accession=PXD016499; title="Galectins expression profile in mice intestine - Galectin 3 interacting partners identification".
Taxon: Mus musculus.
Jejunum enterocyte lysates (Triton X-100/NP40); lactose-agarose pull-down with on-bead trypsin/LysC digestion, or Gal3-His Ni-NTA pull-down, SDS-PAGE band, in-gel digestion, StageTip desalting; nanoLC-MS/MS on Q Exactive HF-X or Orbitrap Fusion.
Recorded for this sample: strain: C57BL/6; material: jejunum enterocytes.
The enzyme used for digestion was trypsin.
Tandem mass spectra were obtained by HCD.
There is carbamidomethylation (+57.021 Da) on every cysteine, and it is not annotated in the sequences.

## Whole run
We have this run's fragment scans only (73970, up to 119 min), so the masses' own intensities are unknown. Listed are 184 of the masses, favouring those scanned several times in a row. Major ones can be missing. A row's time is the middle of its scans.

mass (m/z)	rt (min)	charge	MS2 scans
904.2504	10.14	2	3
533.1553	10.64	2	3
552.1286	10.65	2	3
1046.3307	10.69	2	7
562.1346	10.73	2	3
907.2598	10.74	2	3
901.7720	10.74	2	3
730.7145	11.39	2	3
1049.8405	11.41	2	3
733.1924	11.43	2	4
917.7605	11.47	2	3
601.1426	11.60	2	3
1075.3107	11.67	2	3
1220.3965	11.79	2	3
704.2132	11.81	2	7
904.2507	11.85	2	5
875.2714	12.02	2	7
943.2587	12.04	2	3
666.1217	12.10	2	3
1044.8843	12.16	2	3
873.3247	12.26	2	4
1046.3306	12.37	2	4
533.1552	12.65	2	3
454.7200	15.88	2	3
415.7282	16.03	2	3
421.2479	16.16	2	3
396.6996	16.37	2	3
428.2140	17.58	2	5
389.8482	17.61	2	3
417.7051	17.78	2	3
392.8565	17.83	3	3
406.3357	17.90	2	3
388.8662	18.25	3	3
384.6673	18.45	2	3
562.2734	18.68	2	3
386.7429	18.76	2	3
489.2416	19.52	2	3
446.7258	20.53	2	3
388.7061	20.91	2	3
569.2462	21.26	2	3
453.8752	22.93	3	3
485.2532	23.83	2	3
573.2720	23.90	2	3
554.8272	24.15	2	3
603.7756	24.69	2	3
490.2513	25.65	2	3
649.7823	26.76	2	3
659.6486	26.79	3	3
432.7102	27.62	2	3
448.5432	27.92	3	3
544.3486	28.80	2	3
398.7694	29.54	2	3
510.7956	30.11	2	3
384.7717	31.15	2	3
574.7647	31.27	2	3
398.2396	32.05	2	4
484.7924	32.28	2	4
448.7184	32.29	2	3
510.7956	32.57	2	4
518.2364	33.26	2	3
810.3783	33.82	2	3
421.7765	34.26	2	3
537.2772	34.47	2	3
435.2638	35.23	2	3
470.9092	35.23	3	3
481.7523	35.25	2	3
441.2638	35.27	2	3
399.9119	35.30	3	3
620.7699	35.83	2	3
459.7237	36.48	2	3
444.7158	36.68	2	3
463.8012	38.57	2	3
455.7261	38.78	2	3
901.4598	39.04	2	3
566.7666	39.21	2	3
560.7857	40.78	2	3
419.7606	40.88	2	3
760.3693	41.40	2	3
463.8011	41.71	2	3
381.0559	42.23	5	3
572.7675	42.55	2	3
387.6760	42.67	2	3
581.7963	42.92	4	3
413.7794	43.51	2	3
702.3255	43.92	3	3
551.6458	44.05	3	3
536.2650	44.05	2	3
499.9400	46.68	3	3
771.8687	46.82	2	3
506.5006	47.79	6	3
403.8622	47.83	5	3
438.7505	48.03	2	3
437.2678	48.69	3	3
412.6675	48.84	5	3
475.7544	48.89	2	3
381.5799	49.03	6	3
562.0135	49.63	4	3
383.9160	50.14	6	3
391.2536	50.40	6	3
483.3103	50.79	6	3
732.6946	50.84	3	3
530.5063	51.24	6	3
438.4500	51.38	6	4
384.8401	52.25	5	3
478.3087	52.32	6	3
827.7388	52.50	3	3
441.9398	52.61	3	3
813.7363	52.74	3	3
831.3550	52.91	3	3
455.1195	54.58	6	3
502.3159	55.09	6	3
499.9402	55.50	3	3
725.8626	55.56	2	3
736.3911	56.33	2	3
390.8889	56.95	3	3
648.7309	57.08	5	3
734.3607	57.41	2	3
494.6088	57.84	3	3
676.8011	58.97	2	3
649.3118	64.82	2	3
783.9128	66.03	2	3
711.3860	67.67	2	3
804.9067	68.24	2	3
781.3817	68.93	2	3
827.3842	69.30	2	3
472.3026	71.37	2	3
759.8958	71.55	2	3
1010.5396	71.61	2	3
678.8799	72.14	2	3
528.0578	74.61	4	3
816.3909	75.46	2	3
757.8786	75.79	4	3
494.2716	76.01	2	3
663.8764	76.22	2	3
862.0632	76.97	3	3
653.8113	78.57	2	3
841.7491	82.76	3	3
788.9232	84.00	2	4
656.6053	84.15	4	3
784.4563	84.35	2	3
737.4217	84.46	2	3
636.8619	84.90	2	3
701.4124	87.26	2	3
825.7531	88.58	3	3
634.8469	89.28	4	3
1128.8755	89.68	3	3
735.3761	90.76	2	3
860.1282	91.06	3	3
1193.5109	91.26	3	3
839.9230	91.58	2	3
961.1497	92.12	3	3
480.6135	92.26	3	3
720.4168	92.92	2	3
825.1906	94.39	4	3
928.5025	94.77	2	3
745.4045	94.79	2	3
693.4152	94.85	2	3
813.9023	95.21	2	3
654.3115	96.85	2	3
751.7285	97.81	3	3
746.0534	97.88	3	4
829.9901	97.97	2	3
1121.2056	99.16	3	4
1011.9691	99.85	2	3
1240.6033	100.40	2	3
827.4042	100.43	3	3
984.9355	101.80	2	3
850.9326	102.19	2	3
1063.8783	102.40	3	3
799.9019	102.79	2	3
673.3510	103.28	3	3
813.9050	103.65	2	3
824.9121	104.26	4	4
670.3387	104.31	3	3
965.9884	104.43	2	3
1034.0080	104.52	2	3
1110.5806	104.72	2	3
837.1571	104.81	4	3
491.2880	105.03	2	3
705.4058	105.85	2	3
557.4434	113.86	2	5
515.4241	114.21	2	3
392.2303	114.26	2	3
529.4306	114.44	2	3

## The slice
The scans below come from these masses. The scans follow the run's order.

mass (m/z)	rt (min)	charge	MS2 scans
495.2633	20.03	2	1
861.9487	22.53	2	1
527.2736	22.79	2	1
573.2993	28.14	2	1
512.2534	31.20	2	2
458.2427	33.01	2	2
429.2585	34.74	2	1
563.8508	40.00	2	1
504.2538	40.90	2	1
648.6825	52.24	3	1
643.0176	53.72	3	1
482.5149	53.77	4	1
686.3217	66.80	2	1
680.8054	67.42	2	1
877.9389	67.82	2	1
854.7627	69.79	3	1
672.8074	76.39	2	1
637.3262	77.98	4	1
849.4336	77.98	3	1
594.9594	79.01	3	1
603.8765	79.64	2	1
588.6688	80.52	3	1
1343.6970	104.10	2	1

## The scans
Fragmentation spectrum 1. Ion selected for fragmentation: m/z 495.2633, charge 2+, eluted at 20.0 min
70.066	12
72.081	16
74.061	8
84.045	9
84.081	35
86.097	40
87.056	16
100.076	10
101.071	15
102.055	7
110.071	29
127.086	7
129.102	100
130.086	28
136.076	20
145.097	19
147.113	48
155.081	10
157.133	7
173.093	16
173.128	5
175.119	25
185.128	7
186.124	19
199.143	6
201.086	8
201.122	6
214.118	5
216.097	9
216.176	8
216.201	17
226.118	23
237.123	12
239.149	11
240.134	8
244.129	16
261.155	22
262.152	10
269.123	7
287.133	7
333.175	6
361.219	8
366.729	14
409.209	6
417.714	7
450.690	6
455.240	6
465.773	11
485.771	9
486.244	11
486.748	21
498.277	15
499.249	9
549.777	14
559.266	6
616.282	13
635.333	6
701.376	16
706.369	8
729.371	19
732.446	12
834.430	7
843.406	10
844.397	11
Possible peptides:
1. RICEGINK (very strong, 98%)
Annotation: 84.05 imm(E-H2O); 84.08 imm(K-NH3); 86.10 imm(L/I); 87.06 imm(N); 102.06 imm(E); 129.10 y1-H2O; 130.09 y1-NH3; 147.11 y1; 244.13 y2-NH3; 261.16 y2; 486.75 p-NH3++; 559.27 b4; 616.28 b5; 701.38 a6; 729.37 b6; 843.41 b7

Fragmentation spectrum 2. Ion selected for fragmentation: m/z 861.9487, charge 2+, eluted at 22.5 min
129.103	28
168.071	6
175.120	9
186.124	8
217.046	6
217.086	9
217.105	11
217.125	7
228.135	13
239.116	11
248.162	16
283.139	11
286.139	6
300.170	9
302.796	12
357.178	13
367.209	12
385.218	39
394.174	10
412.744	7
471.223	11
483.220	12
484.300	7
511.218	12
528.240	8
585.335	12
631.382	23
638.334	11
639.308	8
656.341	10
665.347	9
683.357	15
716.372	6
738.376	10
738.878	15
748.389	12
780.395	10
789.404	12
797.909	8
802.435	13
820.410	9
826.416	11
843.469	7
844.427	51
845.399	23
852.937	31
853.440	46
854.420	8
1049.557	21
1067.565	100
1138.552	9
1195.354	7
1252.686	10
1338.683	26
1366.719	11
Possible peptides:
1. AGVENGKPTHFTVHTK (very strong, 99%)
Annotation: 129.10 y1-H2O; 186.12 internal-GK; 228.14 b3; 239.12 internal-TH; 248.16 y2; 286.14 internal-GVE; 357.18 b4; 367.21 y3-H2O; 385.22 y3; 471.22 b5; 511.22 b6-NH3; 528.24 b6; 585.34 y5; 638.33 b7-H2O; 639.31 b7-NH3; 656.34 b7; 683.36 internal-PTHFTV; 738.38 b14++; 738.88 b14++ isotope; 748.39 y13++; 780.40 b15-NH3++; 789.40 y14-NH3++; 797.91 y14++; 826.42 y15++; 852.94 p-H2O++; 853.44 p-NH3++; 854.42 b9; 1049.56 y9-H2O; 1067.57 y9; 1138.55 b11; 1252.69 y11; 1338.68 b13; 1366.72 y12

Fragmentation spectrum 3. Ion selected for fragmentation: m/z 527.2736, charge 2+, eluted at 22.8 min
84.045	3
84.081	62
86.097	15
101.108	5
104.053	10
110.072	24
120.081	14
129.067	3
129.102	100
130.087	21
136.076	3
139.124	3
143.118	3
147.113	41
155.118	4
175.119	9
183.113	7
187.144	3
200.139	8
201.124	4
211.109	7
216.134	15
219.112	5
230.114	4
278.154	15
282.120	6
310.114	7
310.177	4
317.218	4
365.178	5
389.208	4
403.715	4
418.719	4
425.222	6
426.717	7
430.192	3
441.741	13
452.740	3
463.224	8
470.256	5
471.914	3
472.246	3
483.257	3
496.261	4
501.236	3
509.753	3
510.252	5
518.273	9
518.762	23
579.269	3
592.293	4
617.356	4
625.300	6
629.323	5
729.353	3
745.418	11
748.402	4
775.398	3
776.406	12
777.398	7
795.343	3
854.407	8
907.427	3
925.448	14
Possible peptides:
1. KATQEAFMK (very strong, 99%)
Annotation: 84.05 imm(E-H2O); 84.08 imm(K-NH3); 101.11 a1; 104.05 imm(M); 120.08 imm(F); 129.10 y1-H2O; 130.09 y1-NH3; 147.11 y1; 183.11 b2-NH3; 200.14 b2; 278.15 y2; 425.22 y3; 430.19 internal-ATQE; 463.22 y8++; 496.26 y4; 518.27 p-H2O++; 518.76 p-NH3++; 625.30 y5; 629.32 b6; 854.41 y7; 907.43 b8; 925.45 y8

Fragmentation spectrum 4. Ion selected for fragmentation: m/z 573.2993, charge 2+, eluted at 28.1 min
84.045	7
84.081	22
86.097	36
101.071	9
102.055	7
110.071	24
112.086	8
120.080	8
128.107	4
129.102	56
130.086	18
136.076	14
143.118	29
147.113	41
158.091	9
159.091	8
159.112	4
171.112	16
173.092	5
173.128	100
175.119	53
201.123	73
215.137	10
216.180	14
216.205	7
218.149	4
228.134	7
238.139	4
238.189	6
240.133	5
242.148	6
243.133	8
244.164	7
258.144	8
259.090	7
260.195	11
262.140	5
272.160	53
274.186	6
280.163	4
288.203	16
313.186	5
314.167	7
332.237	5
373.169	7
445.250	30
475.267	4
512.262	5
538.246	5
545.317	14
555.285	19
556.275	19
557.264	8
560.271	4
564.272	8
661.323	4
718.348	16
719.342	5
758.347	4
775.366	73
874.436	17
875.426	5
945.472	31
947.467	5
Possible peptides:
1. TVAVGGTDGNVR (very strong, 99%)
Annotation: 112.09 imm(R-NH3); 143.12 internal-VA-CO; 158.09 y1-NH3; 171.11 internal-VA; 173.13 a2; 175.12 y1; 201.12 b2; 228.13 internal-AVG; 244.16 a3; 272.16 b3; 274.19 y2; 445.25 y4; 560.27 y5; 661.32 y6; 718.35 y7; 758.35 y8-NH3; 775.37 y8; 874.44 y9; 945.47 y10

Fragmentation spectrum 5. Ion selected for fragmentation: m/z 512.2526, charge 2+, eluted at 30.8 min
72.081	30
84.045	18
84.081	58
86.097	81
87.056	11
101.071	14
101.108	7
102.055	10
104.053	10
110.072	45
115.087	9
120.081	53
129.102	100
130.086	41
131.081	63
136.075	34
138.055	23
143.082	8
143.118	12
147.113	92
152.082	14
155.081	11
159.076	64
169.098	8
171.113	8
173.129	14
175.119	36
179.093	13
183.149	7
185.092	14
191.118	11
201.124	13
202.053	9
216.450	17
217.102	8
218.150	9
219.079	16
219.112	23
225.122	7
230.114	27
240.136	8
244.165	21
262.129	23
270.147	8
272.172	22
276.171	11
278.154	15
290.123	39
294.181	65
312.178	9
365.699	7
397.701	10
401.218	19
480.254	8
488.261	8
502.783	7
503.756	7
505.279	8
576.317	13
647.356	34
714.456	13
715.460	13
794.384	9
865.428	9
Possible peptides:
1. SAAM[+15.9949]AANLMK (very strong, 99%)
Annotation: 84.08 imm(K-NH3); 86.10 imm(L/I); 87.06 imm(N); 101.11 imm(K); 104.05 imm(M); 129.10 y1-H2O; 130.09 y1-NH3; 131.08 a2; 147.11 y1; 159.08 b2; 230.11 b3; 278.15 y2; 365.70 y7-CH4SO++; 397.70 y7++; 480.25 p-CH4SO++; 488.26 y4-NH3; 505.28 y4; 576.32 y5; 647.36 y6; 794.38 y7; 865.43 y8

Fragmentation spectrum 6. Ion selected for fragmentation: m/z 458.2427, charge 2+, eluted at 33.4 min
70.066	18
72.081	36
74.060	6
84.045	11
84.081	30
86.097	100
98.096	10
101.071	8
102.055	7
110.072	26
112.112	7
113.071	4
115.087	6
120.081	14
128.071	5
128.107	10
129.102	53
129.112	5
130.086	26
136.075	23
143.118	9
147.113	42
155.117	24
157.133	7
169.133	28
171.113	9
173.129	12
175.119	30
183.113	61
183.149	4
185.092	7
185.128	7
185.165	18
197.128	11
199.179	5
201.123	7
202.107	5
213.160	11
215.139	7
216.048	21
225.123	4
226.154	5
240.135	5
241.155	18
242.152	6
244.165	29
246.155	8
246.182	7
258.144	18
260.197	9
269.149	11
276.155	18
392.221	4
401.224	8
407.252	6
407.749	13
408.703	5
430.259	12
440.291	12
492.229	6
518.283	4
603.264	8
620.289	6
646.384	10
Possible peptides:
1. [+26.0157]-VGIQTDEK (strong, 85%)
2. anything else (very weak, 15%)
Annotation: 72.08 imm(V); 74.06 imm(T); 84.05 imm(E-H2O); 84.08 imm(K-NH3); 86.10 imm(L/I); 98.10 a1; 101.07 imm(Q); 102.06 imm(E); 129.10 y1-H2O; 130.09 y1-NH3; 147.11 y1; 155.12 a2; 183.11 b2; 258.14 y2-H2O; 276.16 y2; 492.23 y4; 603.26 y5-NH3; 620.29 y5

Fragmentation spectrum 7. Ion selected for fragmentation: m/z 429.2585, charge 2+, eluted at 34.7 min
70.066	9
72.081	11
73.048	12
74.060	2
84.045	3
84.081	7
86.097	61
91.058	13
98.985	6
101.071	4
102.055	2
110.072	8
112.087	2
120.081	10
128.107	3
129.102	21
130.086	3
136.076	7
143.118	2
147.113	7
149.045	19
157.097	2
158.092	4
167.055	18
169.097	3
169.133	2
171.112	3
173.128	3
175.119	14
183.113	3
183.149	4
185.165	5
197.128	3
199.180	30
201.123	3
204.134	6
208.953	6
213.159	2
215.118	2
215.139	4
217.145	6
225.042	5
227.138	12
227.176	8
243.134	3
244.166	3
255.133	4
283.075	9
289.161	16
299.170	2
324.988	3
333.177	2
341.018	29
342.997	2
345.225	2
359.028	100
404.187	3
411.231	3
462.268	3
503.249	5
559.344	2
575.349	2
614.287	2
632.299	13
Possible peptides:
1. LGQIIEGK (very strong, 98%)
Annotation: 84.05 imm(E-H2O); 84.08 imm(K-NH3); 86.10 imm(L/I); 101.07 imm(Q); 102.06 imm(E); 129.10 y1-H2O; 130.09 y1-NH3; 143.12 a2; 147.11 y1; 171.11 b2; 204.13 y2; 215.12 y4-NH3++; 299.17 b3; 333.18 y3; 559.34 y5

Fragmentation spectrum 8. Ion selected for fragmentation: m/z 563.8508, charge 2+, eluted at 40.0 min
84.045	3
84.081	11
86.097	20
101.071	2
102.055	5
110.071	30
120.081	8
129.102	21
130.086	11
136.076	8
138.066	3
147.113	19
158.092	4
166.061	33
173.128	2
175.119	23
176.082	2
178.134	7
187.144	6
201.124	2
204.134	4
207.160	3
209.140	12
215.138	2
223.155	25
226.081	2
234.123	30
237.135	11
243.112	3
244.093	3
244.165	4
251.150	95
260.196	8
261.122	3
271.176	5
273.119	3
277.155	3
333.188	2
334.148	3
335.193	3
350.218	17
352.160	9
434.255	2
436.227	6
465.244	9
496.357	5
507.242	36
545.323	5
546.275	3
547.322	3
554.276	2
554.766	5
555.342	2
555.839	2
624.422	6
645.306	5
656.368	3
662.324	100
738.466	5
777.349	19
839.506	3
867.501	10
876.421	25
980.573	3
Possible peptides:
1. RLLLQNELK (strong, 90%)
Annotation: 84.05 imm(E-H2O); 84.08 imm(K-NH3); 86.10 imm(L/I); 101.07 imm(Q); 102.06 imm(E); 129.10 y1-H2O; 130.09 y1-NH3; 147.11 y1; 260.20 y2; 434.26 b7++; 496.36 b4; 555.34 p-NH3++; 555.84 p-NH3++ isotope; 624.42 b5; 738.47 b6; 839.51 y7-H2O; 867.50 b7; 980.57 b8

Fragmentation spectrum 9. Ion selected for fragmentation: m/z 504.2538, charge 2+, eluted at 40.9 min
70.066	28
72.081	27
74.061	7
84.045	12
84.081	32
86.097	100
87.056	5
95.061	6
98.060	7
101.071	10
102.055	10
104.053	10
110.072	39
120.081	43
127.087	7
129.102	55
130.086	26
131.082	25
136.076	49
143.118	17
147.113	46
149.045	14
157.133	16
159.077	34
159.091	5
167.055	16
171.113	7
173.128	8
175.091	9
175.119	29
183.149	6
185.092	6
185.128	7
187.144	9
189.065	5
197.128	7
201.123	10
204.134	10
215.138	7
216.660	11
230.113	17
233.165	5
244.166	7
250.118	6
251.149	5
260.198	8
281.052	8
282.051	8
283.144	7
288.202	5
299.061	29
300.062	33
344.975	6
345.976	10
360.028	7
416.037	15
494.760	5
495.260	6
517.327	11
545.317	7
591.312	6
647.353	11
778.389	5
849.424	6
Against scan 5, the neutral mass is about 16.00 Da lighter. Recurring here: scan 5's b2, b3, y1 and y6. Moved by the same mass: scan 5's y7 to 778.39, y8 to 849.42.
Possible peptides:
1. SAAMAANLMK (strong, 90%)
Annotation: 84.08 imm(K-NH3); 86.10 imm(L/I); 87.06 imm(N); 104.05 imm(M); 129.10 y1-H2O; 130.09 y1-NH3; 131.08 a2; 147.11 y1; 159.08 b2; 230.11 b3; 647.35 y6; 778.39 y7; 849.42 y8

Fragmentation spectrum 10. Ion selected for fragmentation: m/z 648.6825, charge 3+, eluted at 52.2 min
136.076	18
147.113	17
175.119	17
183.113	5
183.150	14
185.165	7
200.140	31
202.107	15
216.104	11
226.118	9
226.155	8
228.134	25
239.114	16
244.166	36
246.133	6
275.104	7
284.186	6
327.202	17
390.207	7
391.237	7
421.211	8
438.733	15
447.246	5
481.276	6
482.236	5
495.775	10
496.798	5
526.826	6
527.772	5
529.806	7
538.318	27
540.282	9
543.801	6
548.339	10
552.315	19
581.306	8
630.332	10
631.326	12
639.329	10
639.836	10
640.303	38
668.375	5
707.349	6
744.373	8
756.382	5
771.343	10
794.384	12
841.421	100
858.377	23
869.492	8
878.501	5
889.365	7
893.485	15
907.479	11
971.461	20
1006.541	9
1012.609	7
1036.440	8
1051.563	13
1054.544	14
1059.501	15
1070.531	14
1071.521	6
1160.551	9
Possible peptides:
1. [+26.0157]-IDREKPQPIPYVYGSR (moderate, 70%)
2. anything else (very weak, 30%)
Annotation: 136.08 imm(Y); 175.12 y1; 421.21 y7++; 438.73 b7-NH3++; 447.25 b7++; 482.24 y4; 495.78 b8++; 540.28 b4; 543.80 b9-NH3++; 552.32 b9++; 581.31 y5; 630.33 y11-NH3++; 668.38 b5; 744.37 y6; 841.42 y7; 893.49 b7; 1051.56 y9

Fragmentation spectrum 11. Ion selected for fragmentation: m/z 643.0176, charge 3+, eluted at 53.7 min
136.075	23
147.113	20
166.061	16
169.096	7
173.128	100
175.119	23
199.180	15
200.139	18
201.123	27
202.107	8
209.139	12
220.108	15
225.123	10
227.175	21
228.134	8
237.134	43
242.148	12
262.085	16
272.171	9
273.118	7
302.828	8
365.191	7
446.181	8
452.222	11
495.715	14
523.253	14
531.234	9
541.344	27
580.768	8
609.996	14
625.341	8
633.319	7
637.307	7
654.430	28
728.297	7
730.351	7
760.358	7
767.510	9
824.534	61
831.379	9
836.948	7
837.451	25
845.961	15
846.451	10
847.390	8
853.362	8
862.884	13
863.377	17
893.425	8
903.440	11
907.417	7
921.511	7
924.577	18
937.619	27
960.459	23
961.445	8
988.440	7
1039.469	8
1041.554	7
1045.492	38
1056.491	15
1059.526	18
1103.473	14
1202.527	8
Possible peptides:
1. VHQEEETHLGILGPVIR (very strong, 99%)
Annotation: 175.12 y1; 209.14 a2; 237.13 b2; 365.19 b3; 495.72 b8++; 541.34 y5; 580.77 b10++; 610.00 y16+++; 637.31 b11++; 654.43 y6; 767.51 y7; 824.53 y8; 836.95 y15-H2O++; 837.45 y15-NH3++; 845.96 y15++; 853.36 b7; 937.62 y9

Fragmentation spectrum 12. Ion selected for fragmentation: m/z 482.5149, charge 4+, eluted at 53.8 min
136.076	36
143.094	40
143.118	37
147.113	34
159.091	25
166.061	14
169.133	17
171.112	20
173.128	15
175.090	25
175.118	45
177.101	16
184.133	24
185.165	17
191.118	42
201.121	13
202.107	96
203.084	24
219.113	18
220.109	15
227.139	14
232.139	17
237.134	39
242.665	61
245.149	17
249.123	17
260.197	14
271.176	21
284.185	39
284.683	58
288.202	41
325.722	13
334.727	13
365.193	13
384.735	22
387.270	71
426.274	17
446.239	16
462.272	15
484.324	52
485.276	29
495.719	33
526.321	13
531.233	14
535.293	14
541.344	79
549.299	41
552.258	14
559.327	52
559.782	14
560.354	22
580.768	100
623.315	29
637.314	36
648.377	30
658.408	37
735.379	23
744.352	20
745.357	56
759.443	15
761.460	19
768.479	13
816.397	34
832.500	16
Same neutral mass as scan 11, in a different charge state and at about the same time. The peaks in common include that scan's b2, b3, b8++, b10++, b11++, y1 and y5.
Possible peptides:
1. VHQEEETHLGILGPVIR (very strong, 99%)
Annotation: 175.12 y1; 237.13 b2; 242.67 y4++; 271.18 y5++; 288.20 y2; 365.19 b3; 387.27 y3; 484.32 y4; 495.72 b8++; 541.34 y5; 552.26 b9++; 580.77 b10++; 637.31 b11++

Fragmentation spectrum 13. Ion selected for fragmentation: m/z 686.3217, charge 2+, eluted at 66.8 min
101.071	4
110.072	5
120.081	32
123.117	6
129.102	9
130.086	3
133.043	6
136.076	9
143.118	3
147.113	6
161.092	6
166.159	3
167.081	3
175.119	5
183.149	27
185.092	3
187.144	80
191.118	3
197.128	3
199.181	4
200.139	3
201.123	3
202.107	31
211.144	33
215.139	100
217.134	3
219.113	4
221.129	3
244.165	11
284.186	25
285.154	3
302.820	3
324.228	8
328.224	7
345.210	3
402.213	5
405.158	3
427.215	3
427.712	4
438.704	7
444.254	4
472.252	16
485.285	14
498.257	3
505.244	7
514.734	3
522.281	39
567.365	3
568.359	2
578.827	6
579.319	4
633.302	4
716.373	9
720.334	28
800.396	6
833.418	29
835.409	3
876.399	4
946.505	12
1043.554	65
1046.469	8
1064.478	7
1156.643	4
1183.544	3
Possible peptides:
1. DRTVPFCSTFAA (strong, 85%)
2. anything else (very weak, 15%)
Annotation: 120.08 imm(F); 133.04 imm(C(cam)); 161.09 y2; 438.70 b7++; 444.25 a4; 472.25 b4; 716.37 b6; 876.40 b7; 1046.47 b9-H2O; 1064.48 b9

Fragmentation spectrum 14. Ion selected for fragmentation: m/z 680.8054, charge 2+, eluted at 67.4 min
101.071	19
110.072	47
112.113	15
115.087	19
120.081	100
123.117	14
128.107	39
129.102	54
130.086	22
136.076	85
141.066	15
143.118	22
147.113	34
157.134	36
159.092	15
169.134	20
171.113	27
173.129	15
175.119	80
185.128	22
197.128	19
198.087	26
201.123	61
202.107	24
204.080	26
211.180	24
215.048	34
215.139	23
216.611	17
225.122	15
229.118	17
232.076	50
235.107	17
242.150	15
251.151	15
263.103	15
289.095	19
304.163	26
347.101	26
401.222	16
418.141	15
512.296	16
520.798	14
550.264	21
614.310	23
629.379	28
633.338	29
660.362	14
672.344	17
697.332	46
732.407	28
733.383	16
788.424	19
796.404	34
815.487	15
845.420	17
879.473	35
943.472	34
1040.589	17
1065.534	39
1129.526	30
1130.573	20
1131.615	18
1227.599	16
Possible peptides:
1. ACGEFVFLM[+15.9949]DR (very strong, 99%)
Annotation: 120.08 imm(F); 175.12 y1; 204.08 a2; 232.08 b2; 289.10 b3; 347.10 internal-CGE; 418.14 b4; 550.26 y4; 633.34 y5-CH4SO; 697.33 y5; 732.41 y6-CH4SO; 796.40 y6; 879.47 y7-CH4SO; 943.47 y7; 1065.53 y9-CH4SO; 1129.53 y9

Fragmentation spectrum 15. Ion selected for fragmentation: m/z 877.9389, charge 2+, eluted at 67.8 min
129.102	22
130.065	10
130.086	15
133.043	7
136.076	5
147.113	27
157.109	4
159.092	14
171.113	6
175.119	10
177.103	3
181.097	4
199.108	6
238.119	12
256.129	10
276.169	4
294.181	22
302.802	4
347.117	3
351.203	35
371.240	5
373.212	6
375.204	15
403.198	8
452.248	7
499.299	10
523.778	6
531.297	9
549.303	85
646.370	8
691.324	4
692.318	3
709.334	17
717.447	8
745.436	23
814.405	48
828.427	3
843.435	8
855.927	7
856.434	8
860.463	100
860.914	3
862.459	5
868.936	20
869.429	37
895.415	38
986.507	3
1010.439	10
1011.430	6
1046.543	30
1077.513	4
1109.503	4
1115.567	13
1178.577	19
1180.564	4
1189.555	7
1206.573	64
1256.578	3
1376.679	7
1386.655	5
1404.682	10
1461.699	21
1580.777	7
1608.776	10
Possible peptides:
1. RTIQFVDWCPTGFK (very strong, 99%)
Annotation: 129.10 y1-H2O; 130.09 y1-NH3; 133.04 imm(C(cam)); 147.11 y1; 159.09 imm(W); 171.11 internal-PT-CO; 181.10 internal-PT-H2O; 199.11 internal-PT; 238.12 internal-PTG-H2O; 256.13 internal-PTG; 276.17 y2-H2O; 294.18 y2; 347.12 internal-WC; 351.20 y3; 371.24 b3; 375.20 internal-QFV; 403.20 internal-PTGF; 452.25 y4; 499.30 b4; 523.78 b8++; 531.30 y5-H2O; 549.30 y5; 646.37 b5; 691.32 y6-H2O; 709.33 y6; 745.44 b6; 843.44 b7-NH3; 860.46 b7; 868.94 p-H2O++; 869.43 p-NH3++; 895.42 y7; 1010.44 y8; 1046.54 b8; 1109.50 y9; 1178.58 a9; 1189.56 b9-NH3; 1206.57 b9; 1256.58 y10; 1376.68 a11; 1386.66 b11-H2O; 1404.68 b11; 1461.70 b12; 1580.78 a13; 1608.78 b13

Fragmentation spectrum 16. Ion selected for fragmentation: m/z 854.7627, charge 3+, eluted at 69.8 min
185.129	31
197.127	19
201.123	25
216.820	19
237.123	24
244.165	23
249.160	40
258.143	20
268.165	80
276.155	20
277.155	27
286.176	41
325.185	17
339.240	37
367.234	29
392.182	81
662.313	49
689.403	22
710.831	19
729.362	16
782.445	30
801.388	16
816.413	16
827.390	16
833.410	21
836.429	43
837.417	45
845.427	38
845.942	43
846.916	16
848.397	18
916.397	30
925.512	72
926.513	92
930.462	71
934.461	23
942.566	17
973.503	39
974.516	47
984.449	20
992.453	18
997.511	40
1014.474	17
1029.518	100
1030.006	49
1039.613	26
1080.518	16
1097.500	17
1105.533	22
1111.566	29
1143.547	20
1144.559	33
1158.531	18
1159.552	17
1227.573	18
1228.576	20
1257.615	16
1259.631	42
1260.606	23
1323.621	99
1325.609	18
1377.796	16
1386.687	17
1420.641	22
Possible peptides:
1. YLDIPKM[+15.9949]LDAEDIVNTARPDEK (strong, 90%)
Annotation: 249.16 a2; 258.14 y2-H2O; 276.16 y2; 277.16 b2; 339.24 internal-IPK; 392.18 b3; 710.83 b12++; 729.36 y13++; 816.41 y7; 930.46 y8; 973.50 b8-NH3; 1029.52 y9; 1111.57 y20-CH4SO++; 1143.55 y20++; 1159.55 b10-NH3; 1386.69 y12; 1420.64 b12

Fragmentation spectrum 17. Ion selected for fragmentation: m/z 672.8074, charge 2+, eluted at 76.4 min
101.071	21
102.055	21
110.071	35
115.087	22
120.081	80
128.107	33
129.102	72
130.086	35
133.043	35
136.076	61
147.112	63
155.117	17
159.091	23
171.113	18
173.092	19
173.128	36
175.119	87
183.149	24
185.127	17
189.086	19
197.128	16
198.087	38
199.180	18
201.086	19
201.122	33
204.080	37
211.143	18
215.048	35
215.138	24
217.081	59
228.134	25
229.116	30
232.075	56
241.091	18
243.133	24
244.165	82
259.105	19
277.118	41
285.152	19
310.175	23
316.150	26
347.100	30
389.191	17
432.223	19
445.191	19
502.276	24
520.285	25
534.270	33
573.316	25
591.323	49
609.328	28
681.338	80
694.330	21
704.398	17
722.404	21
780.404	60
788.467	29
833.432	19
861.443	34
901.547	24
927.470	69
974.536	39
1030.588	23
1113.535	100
Compared with scan 14, this peptide measures about 16.00 Da lighter. Recurring here: scan 14's b2 and y1. Moved by the same mass: scan 14's y4 to 534.27, y5 to 681.34, y6 to 780.40, y7 to 927.47, y9 to 1113.54.
Possible peptides:
1. ACGEFVFLMDR (very strong, 99%)
Annotation: 102.06 imm(E); 120.08 imm(F); 133.04 imm(C(cam)); 175.12 y1; 204.08 a2; 232.08 b2; 347.10 internal-CGE; 534.27 y4; 681.34 y5; 780.40 y6; 927.47 y7; 1113.54 y9

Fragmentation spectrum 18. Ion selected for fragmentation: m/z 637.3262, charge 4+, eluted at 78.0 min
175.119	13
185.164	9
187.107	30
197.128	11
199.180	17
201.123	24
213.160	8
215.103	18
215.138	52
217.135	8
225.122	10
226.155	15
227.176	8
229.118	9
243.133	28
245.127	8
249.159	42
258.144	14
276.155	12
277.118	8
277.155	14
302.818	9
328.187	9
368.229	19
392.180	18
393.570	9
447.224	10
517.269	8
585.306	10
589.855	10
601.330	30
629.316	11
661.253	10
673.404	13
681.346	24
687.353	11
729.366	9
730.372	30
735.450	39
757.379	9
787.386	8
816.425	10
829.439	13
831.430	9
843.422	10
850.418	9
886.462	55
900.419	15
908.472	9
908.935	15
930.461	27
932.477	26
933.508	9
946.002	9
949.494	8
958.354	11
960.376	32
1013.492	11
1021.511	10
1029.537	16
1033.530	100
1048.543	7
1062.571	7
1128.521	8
Against scan 16, the neutral mass is about 15.99 Da lighter. Shared peaks include scan 16's b2, b3, y2, y7, y8, y9 and y13++.
Possible peptides:
1. YLDIPKMLDAEDIVNTARPDEK (very strong, 99%)
Annotation: 249.16 a2; 258.14 y2-H2O; 276.16 y2; 277.16 b2; 328.19 internal-DIV; 392.18 b3; 585.31 internal-PKMLD; 629.32 y11++; 681.35 y18+++; 729.37 y13++; 757.38 y20+++; 816.43 y7; 843.42 y15++; 900.42 y16-NH3++; 908.94 y16++; 930.46 y8; 1021.51 y18++; 1029.54 y9

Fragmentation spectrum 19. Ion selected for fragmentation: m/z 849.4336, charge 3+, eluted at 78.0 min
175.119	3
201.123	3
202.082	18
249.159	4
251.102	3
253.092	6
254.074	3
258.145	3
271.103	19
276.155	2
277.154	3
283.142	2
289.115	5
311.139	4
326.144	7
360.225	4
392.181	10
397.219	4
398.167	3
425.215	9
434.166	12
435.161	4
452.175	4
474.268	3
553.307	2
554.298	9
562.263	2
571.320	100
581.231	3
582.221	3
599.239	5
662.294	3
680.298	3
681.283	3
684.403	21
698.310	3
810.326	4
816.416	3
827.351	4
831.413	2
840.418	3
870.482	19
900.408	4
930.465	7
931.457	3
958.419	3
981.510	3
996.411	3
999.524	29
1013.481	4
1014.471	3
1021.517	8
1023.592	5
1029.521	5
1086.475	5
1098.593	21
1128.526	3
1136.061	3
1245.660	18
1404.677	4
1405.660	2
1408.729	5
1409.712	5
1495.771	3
The same neutral mass as scan 18, in a different charge state and at about the same time. The peaks in common include that scan's b2, b3, y2, y7, y8, y9 and y18++.
Possible peptides:
1. YLDIPKMLDAEDIVNTARPDEK (strong, 90%)
Annotation: 249.16 a2; 258.15 y2-H2O; 276.16 y2; 277.15 b2; 392.18 b3; 816.42 y7; 930.47 y8; 1021.52 y18++; 1029.52 y9; 1136.06 b20++; 1404.68 b12
Likely interfering peptide: NSSYFVEWIPNNVK [z=2] - 202.08 b2; 289.12 b3; 360.23 y3; 452.18 b4; 474.27 y4; 571.32 y5; 684.40 y6; 698.31 b6; 827.35 b7; 870.48 y7; 999.52 y8; 1098.59 y9; 1245.66 y10; 1408.73 y11

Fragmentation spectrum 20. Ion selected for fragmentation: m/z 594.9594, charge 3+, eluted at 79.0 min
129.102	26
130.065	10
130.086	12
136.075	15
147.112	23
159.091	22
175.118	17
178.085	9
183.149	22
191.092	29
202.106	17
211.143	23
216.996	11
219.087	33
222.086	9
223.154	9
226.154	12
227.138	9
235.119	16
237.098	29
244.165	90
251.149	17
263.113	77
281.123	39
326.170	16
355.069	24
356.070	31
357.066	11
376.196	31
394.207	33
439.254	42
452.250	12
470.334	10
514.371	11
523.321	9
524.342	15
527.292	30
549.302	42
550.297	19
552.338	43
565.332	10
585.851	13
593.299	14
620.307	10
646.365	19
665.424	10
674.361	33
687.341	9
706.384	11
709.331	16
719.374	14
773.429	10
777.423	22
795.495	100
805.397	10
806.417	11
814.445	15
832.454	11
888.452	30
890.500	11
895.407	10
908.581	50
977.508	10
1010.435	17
Possible peptides:
1. RT[+27.9949]IQFVDWCPTGFK (weak, 50%)
2. [+27.9949]-RTIQFVDWCPTGFK (very weak, 30%)
3. anything else (very weak, 20%)
Too few site-determining ions to place the modification firmly.
Annotation (top candidate): 129.10 y1-H2O; 130.09 y1-NH3; 147.11 y1; 159.09 imm(W); 452.25 y4; 527.29 b4; 549.30 y5; 646.37 a5; 674.36 b5; 709.33 y6; 773.43 b6; 888.45 b7; 895.41 y7; 1010.44 y8

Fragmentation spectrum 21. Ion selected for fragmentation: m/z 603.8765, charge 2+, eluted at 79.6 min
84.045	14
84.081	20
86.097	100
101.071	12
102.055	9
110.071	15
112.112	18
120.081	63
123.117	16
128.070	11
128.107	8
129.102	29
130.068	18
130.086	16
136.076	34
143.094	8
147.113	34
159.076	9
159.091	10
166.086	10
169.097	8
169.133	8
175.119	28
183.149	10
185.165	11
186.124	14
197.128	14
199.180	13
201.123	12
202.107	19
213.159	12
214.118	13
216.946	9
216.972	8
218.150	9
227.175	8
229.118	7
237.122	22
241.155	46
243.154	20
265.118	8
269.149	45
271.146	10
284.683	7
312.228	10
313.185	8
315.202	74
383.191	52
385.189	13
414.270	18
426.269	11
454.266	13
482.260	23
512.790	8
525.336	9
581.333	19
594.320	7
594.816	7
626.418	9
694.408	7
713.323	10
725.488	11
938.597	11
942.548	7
Possible peptides:
1. [+26.0157]-IENVVLVVPAK (strong, 90%)
Annotation: 84.05 imm(E-H2O); 84.08 imm(K-NH3); 86.10 imm(L/I); 102.06 imm(E); 112.11 a1; 129.10 y1-H2O; 130.09 y1-NH3; 147.11 y1; 169.10 internal-PA; 169.13 internal-VP-CO; 185.17 internal-VL-CO; 186.12 internal-NV-CO; 197.13 internal-VP; 201.12 y2-NH3; 213.16 internal-VL; 214.12 internal-NV; 218.15 y2; 241.16 a2; 269.15 b2; 312.23 internal-VVL; 313.19 internal-NVV; 315.20 y3; 383.19 b3; 414.27 y4; 426.27 internal-NVVL; 454.27 a4; 482.26 b4; 581.33 b5; 626.42 y6; 694.41 b6; 725.49 y7; 938.60 y9

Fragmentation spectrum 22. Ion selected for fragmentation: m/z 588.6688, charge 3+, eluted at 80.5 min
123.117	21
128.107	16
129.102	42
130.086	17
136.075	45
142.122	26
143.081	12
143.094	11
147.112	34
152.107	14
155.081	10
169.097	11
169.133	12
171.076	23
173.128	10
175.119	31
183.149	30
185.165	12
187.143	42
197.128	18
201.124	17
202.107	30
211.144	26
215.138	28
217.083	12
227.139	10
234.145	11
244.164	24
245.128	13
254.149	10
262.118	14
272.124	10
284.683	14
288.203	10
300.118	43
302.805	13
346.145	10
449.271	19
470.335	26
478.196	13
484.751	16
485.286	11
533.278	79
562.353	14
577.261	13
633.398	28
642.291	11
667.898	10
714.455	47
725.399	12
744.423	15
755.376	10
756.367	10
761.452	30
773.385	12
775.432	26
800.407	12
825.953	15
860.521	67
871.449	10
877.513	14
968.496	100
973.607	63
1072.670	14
Possible peptides:
1. LTTDFNVIVQALSKSK (very strong, 99%)
Annotation: 129.10 y1-H2O; 130.09 y1-NH3; 147.11 y1; 187.14 a2; 197.13 b2-H2O; 215.14 b2; 234.15 y2; 449.27 y4; 478.20 internal-TDFN; 562.35 y5; 633.40 y6; 744.42 y7-NH3; 761.45 y7; 773.39 b7-H2O; 775.43 y14++; 825.95 y15++; 860.52 y8; 973.61 y9; 1072.67 y10

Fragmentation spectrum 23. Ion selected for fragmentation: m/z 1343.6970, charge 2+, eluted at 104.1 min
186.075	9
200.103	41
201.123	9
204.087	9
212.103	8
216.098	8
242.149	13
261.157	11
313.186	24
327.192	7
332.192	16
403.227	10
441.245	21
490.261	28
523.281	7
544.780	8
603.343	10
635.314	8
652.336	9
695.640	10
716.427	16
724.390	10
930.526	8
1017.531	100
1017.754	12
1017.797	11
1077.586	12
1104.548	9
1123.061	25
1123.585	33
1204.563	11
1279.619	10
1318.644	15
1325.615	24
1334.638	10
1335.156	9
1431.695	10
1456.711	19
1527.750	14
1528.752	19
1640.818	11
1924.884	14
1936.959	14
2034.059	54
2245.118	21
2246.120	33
Possible peptides:
1. AQLQPNPPAQLASYEFDVLISAAGGK picked at isotope +1 (very strong, 98%)
Annotation: 200.10 b2; 201.12 internal-IS; 212.10 internal-PN; 242.15 internal-QL; 261.16 y3; 313.19 b3; 332.19 y4; 403.23 y5; 441.25 b4; 490.26 y6; 603.34 y7; 635.31 b6-NH3; 652.34 b6; 716.43 y8; 930.53 y10; 1017.53 y20++; 1077.59 y11; 1123.06 y22++; 1456.71 y14; 1527.75 y15; 1528.75 y15 isotope; 2034.06 y20; 2245.12 y22; 2246.12 y22 isotope

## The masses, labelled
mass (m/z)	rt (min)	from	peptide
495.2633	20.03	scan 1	RICEGINK
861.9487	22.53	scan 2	AGVENGKPTHFTVHTK
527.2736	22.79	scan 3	KATQEAFMK
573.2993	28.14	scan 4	TVAVGGTDGNVR
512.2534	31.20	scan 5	SAAM[+15.9949]AANLMK
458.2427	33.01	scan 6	[+26.0157]-VGIQTDEK
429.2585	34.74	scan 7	LGQIIEGK
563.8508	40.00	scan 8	RLLLQNELK
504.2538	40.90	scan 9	SAAMAANLMK
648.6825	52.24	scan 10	[+26.0157]-IDREKPQPIPYVYGSR (uncertain)
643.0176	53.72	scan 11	VHQEEETHLGILGPVIR
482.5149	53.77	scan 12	VHQEEETHLGILGPVIR
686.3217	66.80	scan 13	DRTVPFCSTFAA
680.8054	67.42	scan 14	ACGEFVFLM[+15.9949]DR
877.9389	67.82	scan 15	RTIQFVDWCPTGFK
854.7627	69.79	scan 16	YLDIPKM[+15.9949]LDAEDIVNTARPDEK
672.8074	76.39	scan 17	ACGEFVFLMDR
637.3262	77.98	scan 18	YLDIPKMLDAEDIVNTARPDEK
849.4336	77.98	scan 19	YLDIPKMLDAEDIVNTARPDEK
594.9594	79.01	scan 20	RT[+27.9949]IQFVDWCPTGFK (only a guess)
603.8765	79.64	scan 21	[+26.0157]-IENVVLVVPAK
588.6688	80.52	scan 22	LTTDFNVIVQALSKSK
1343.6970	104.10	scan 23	AQLQPNPPAQLASYEFDVLISAAGGK picked at isotope +1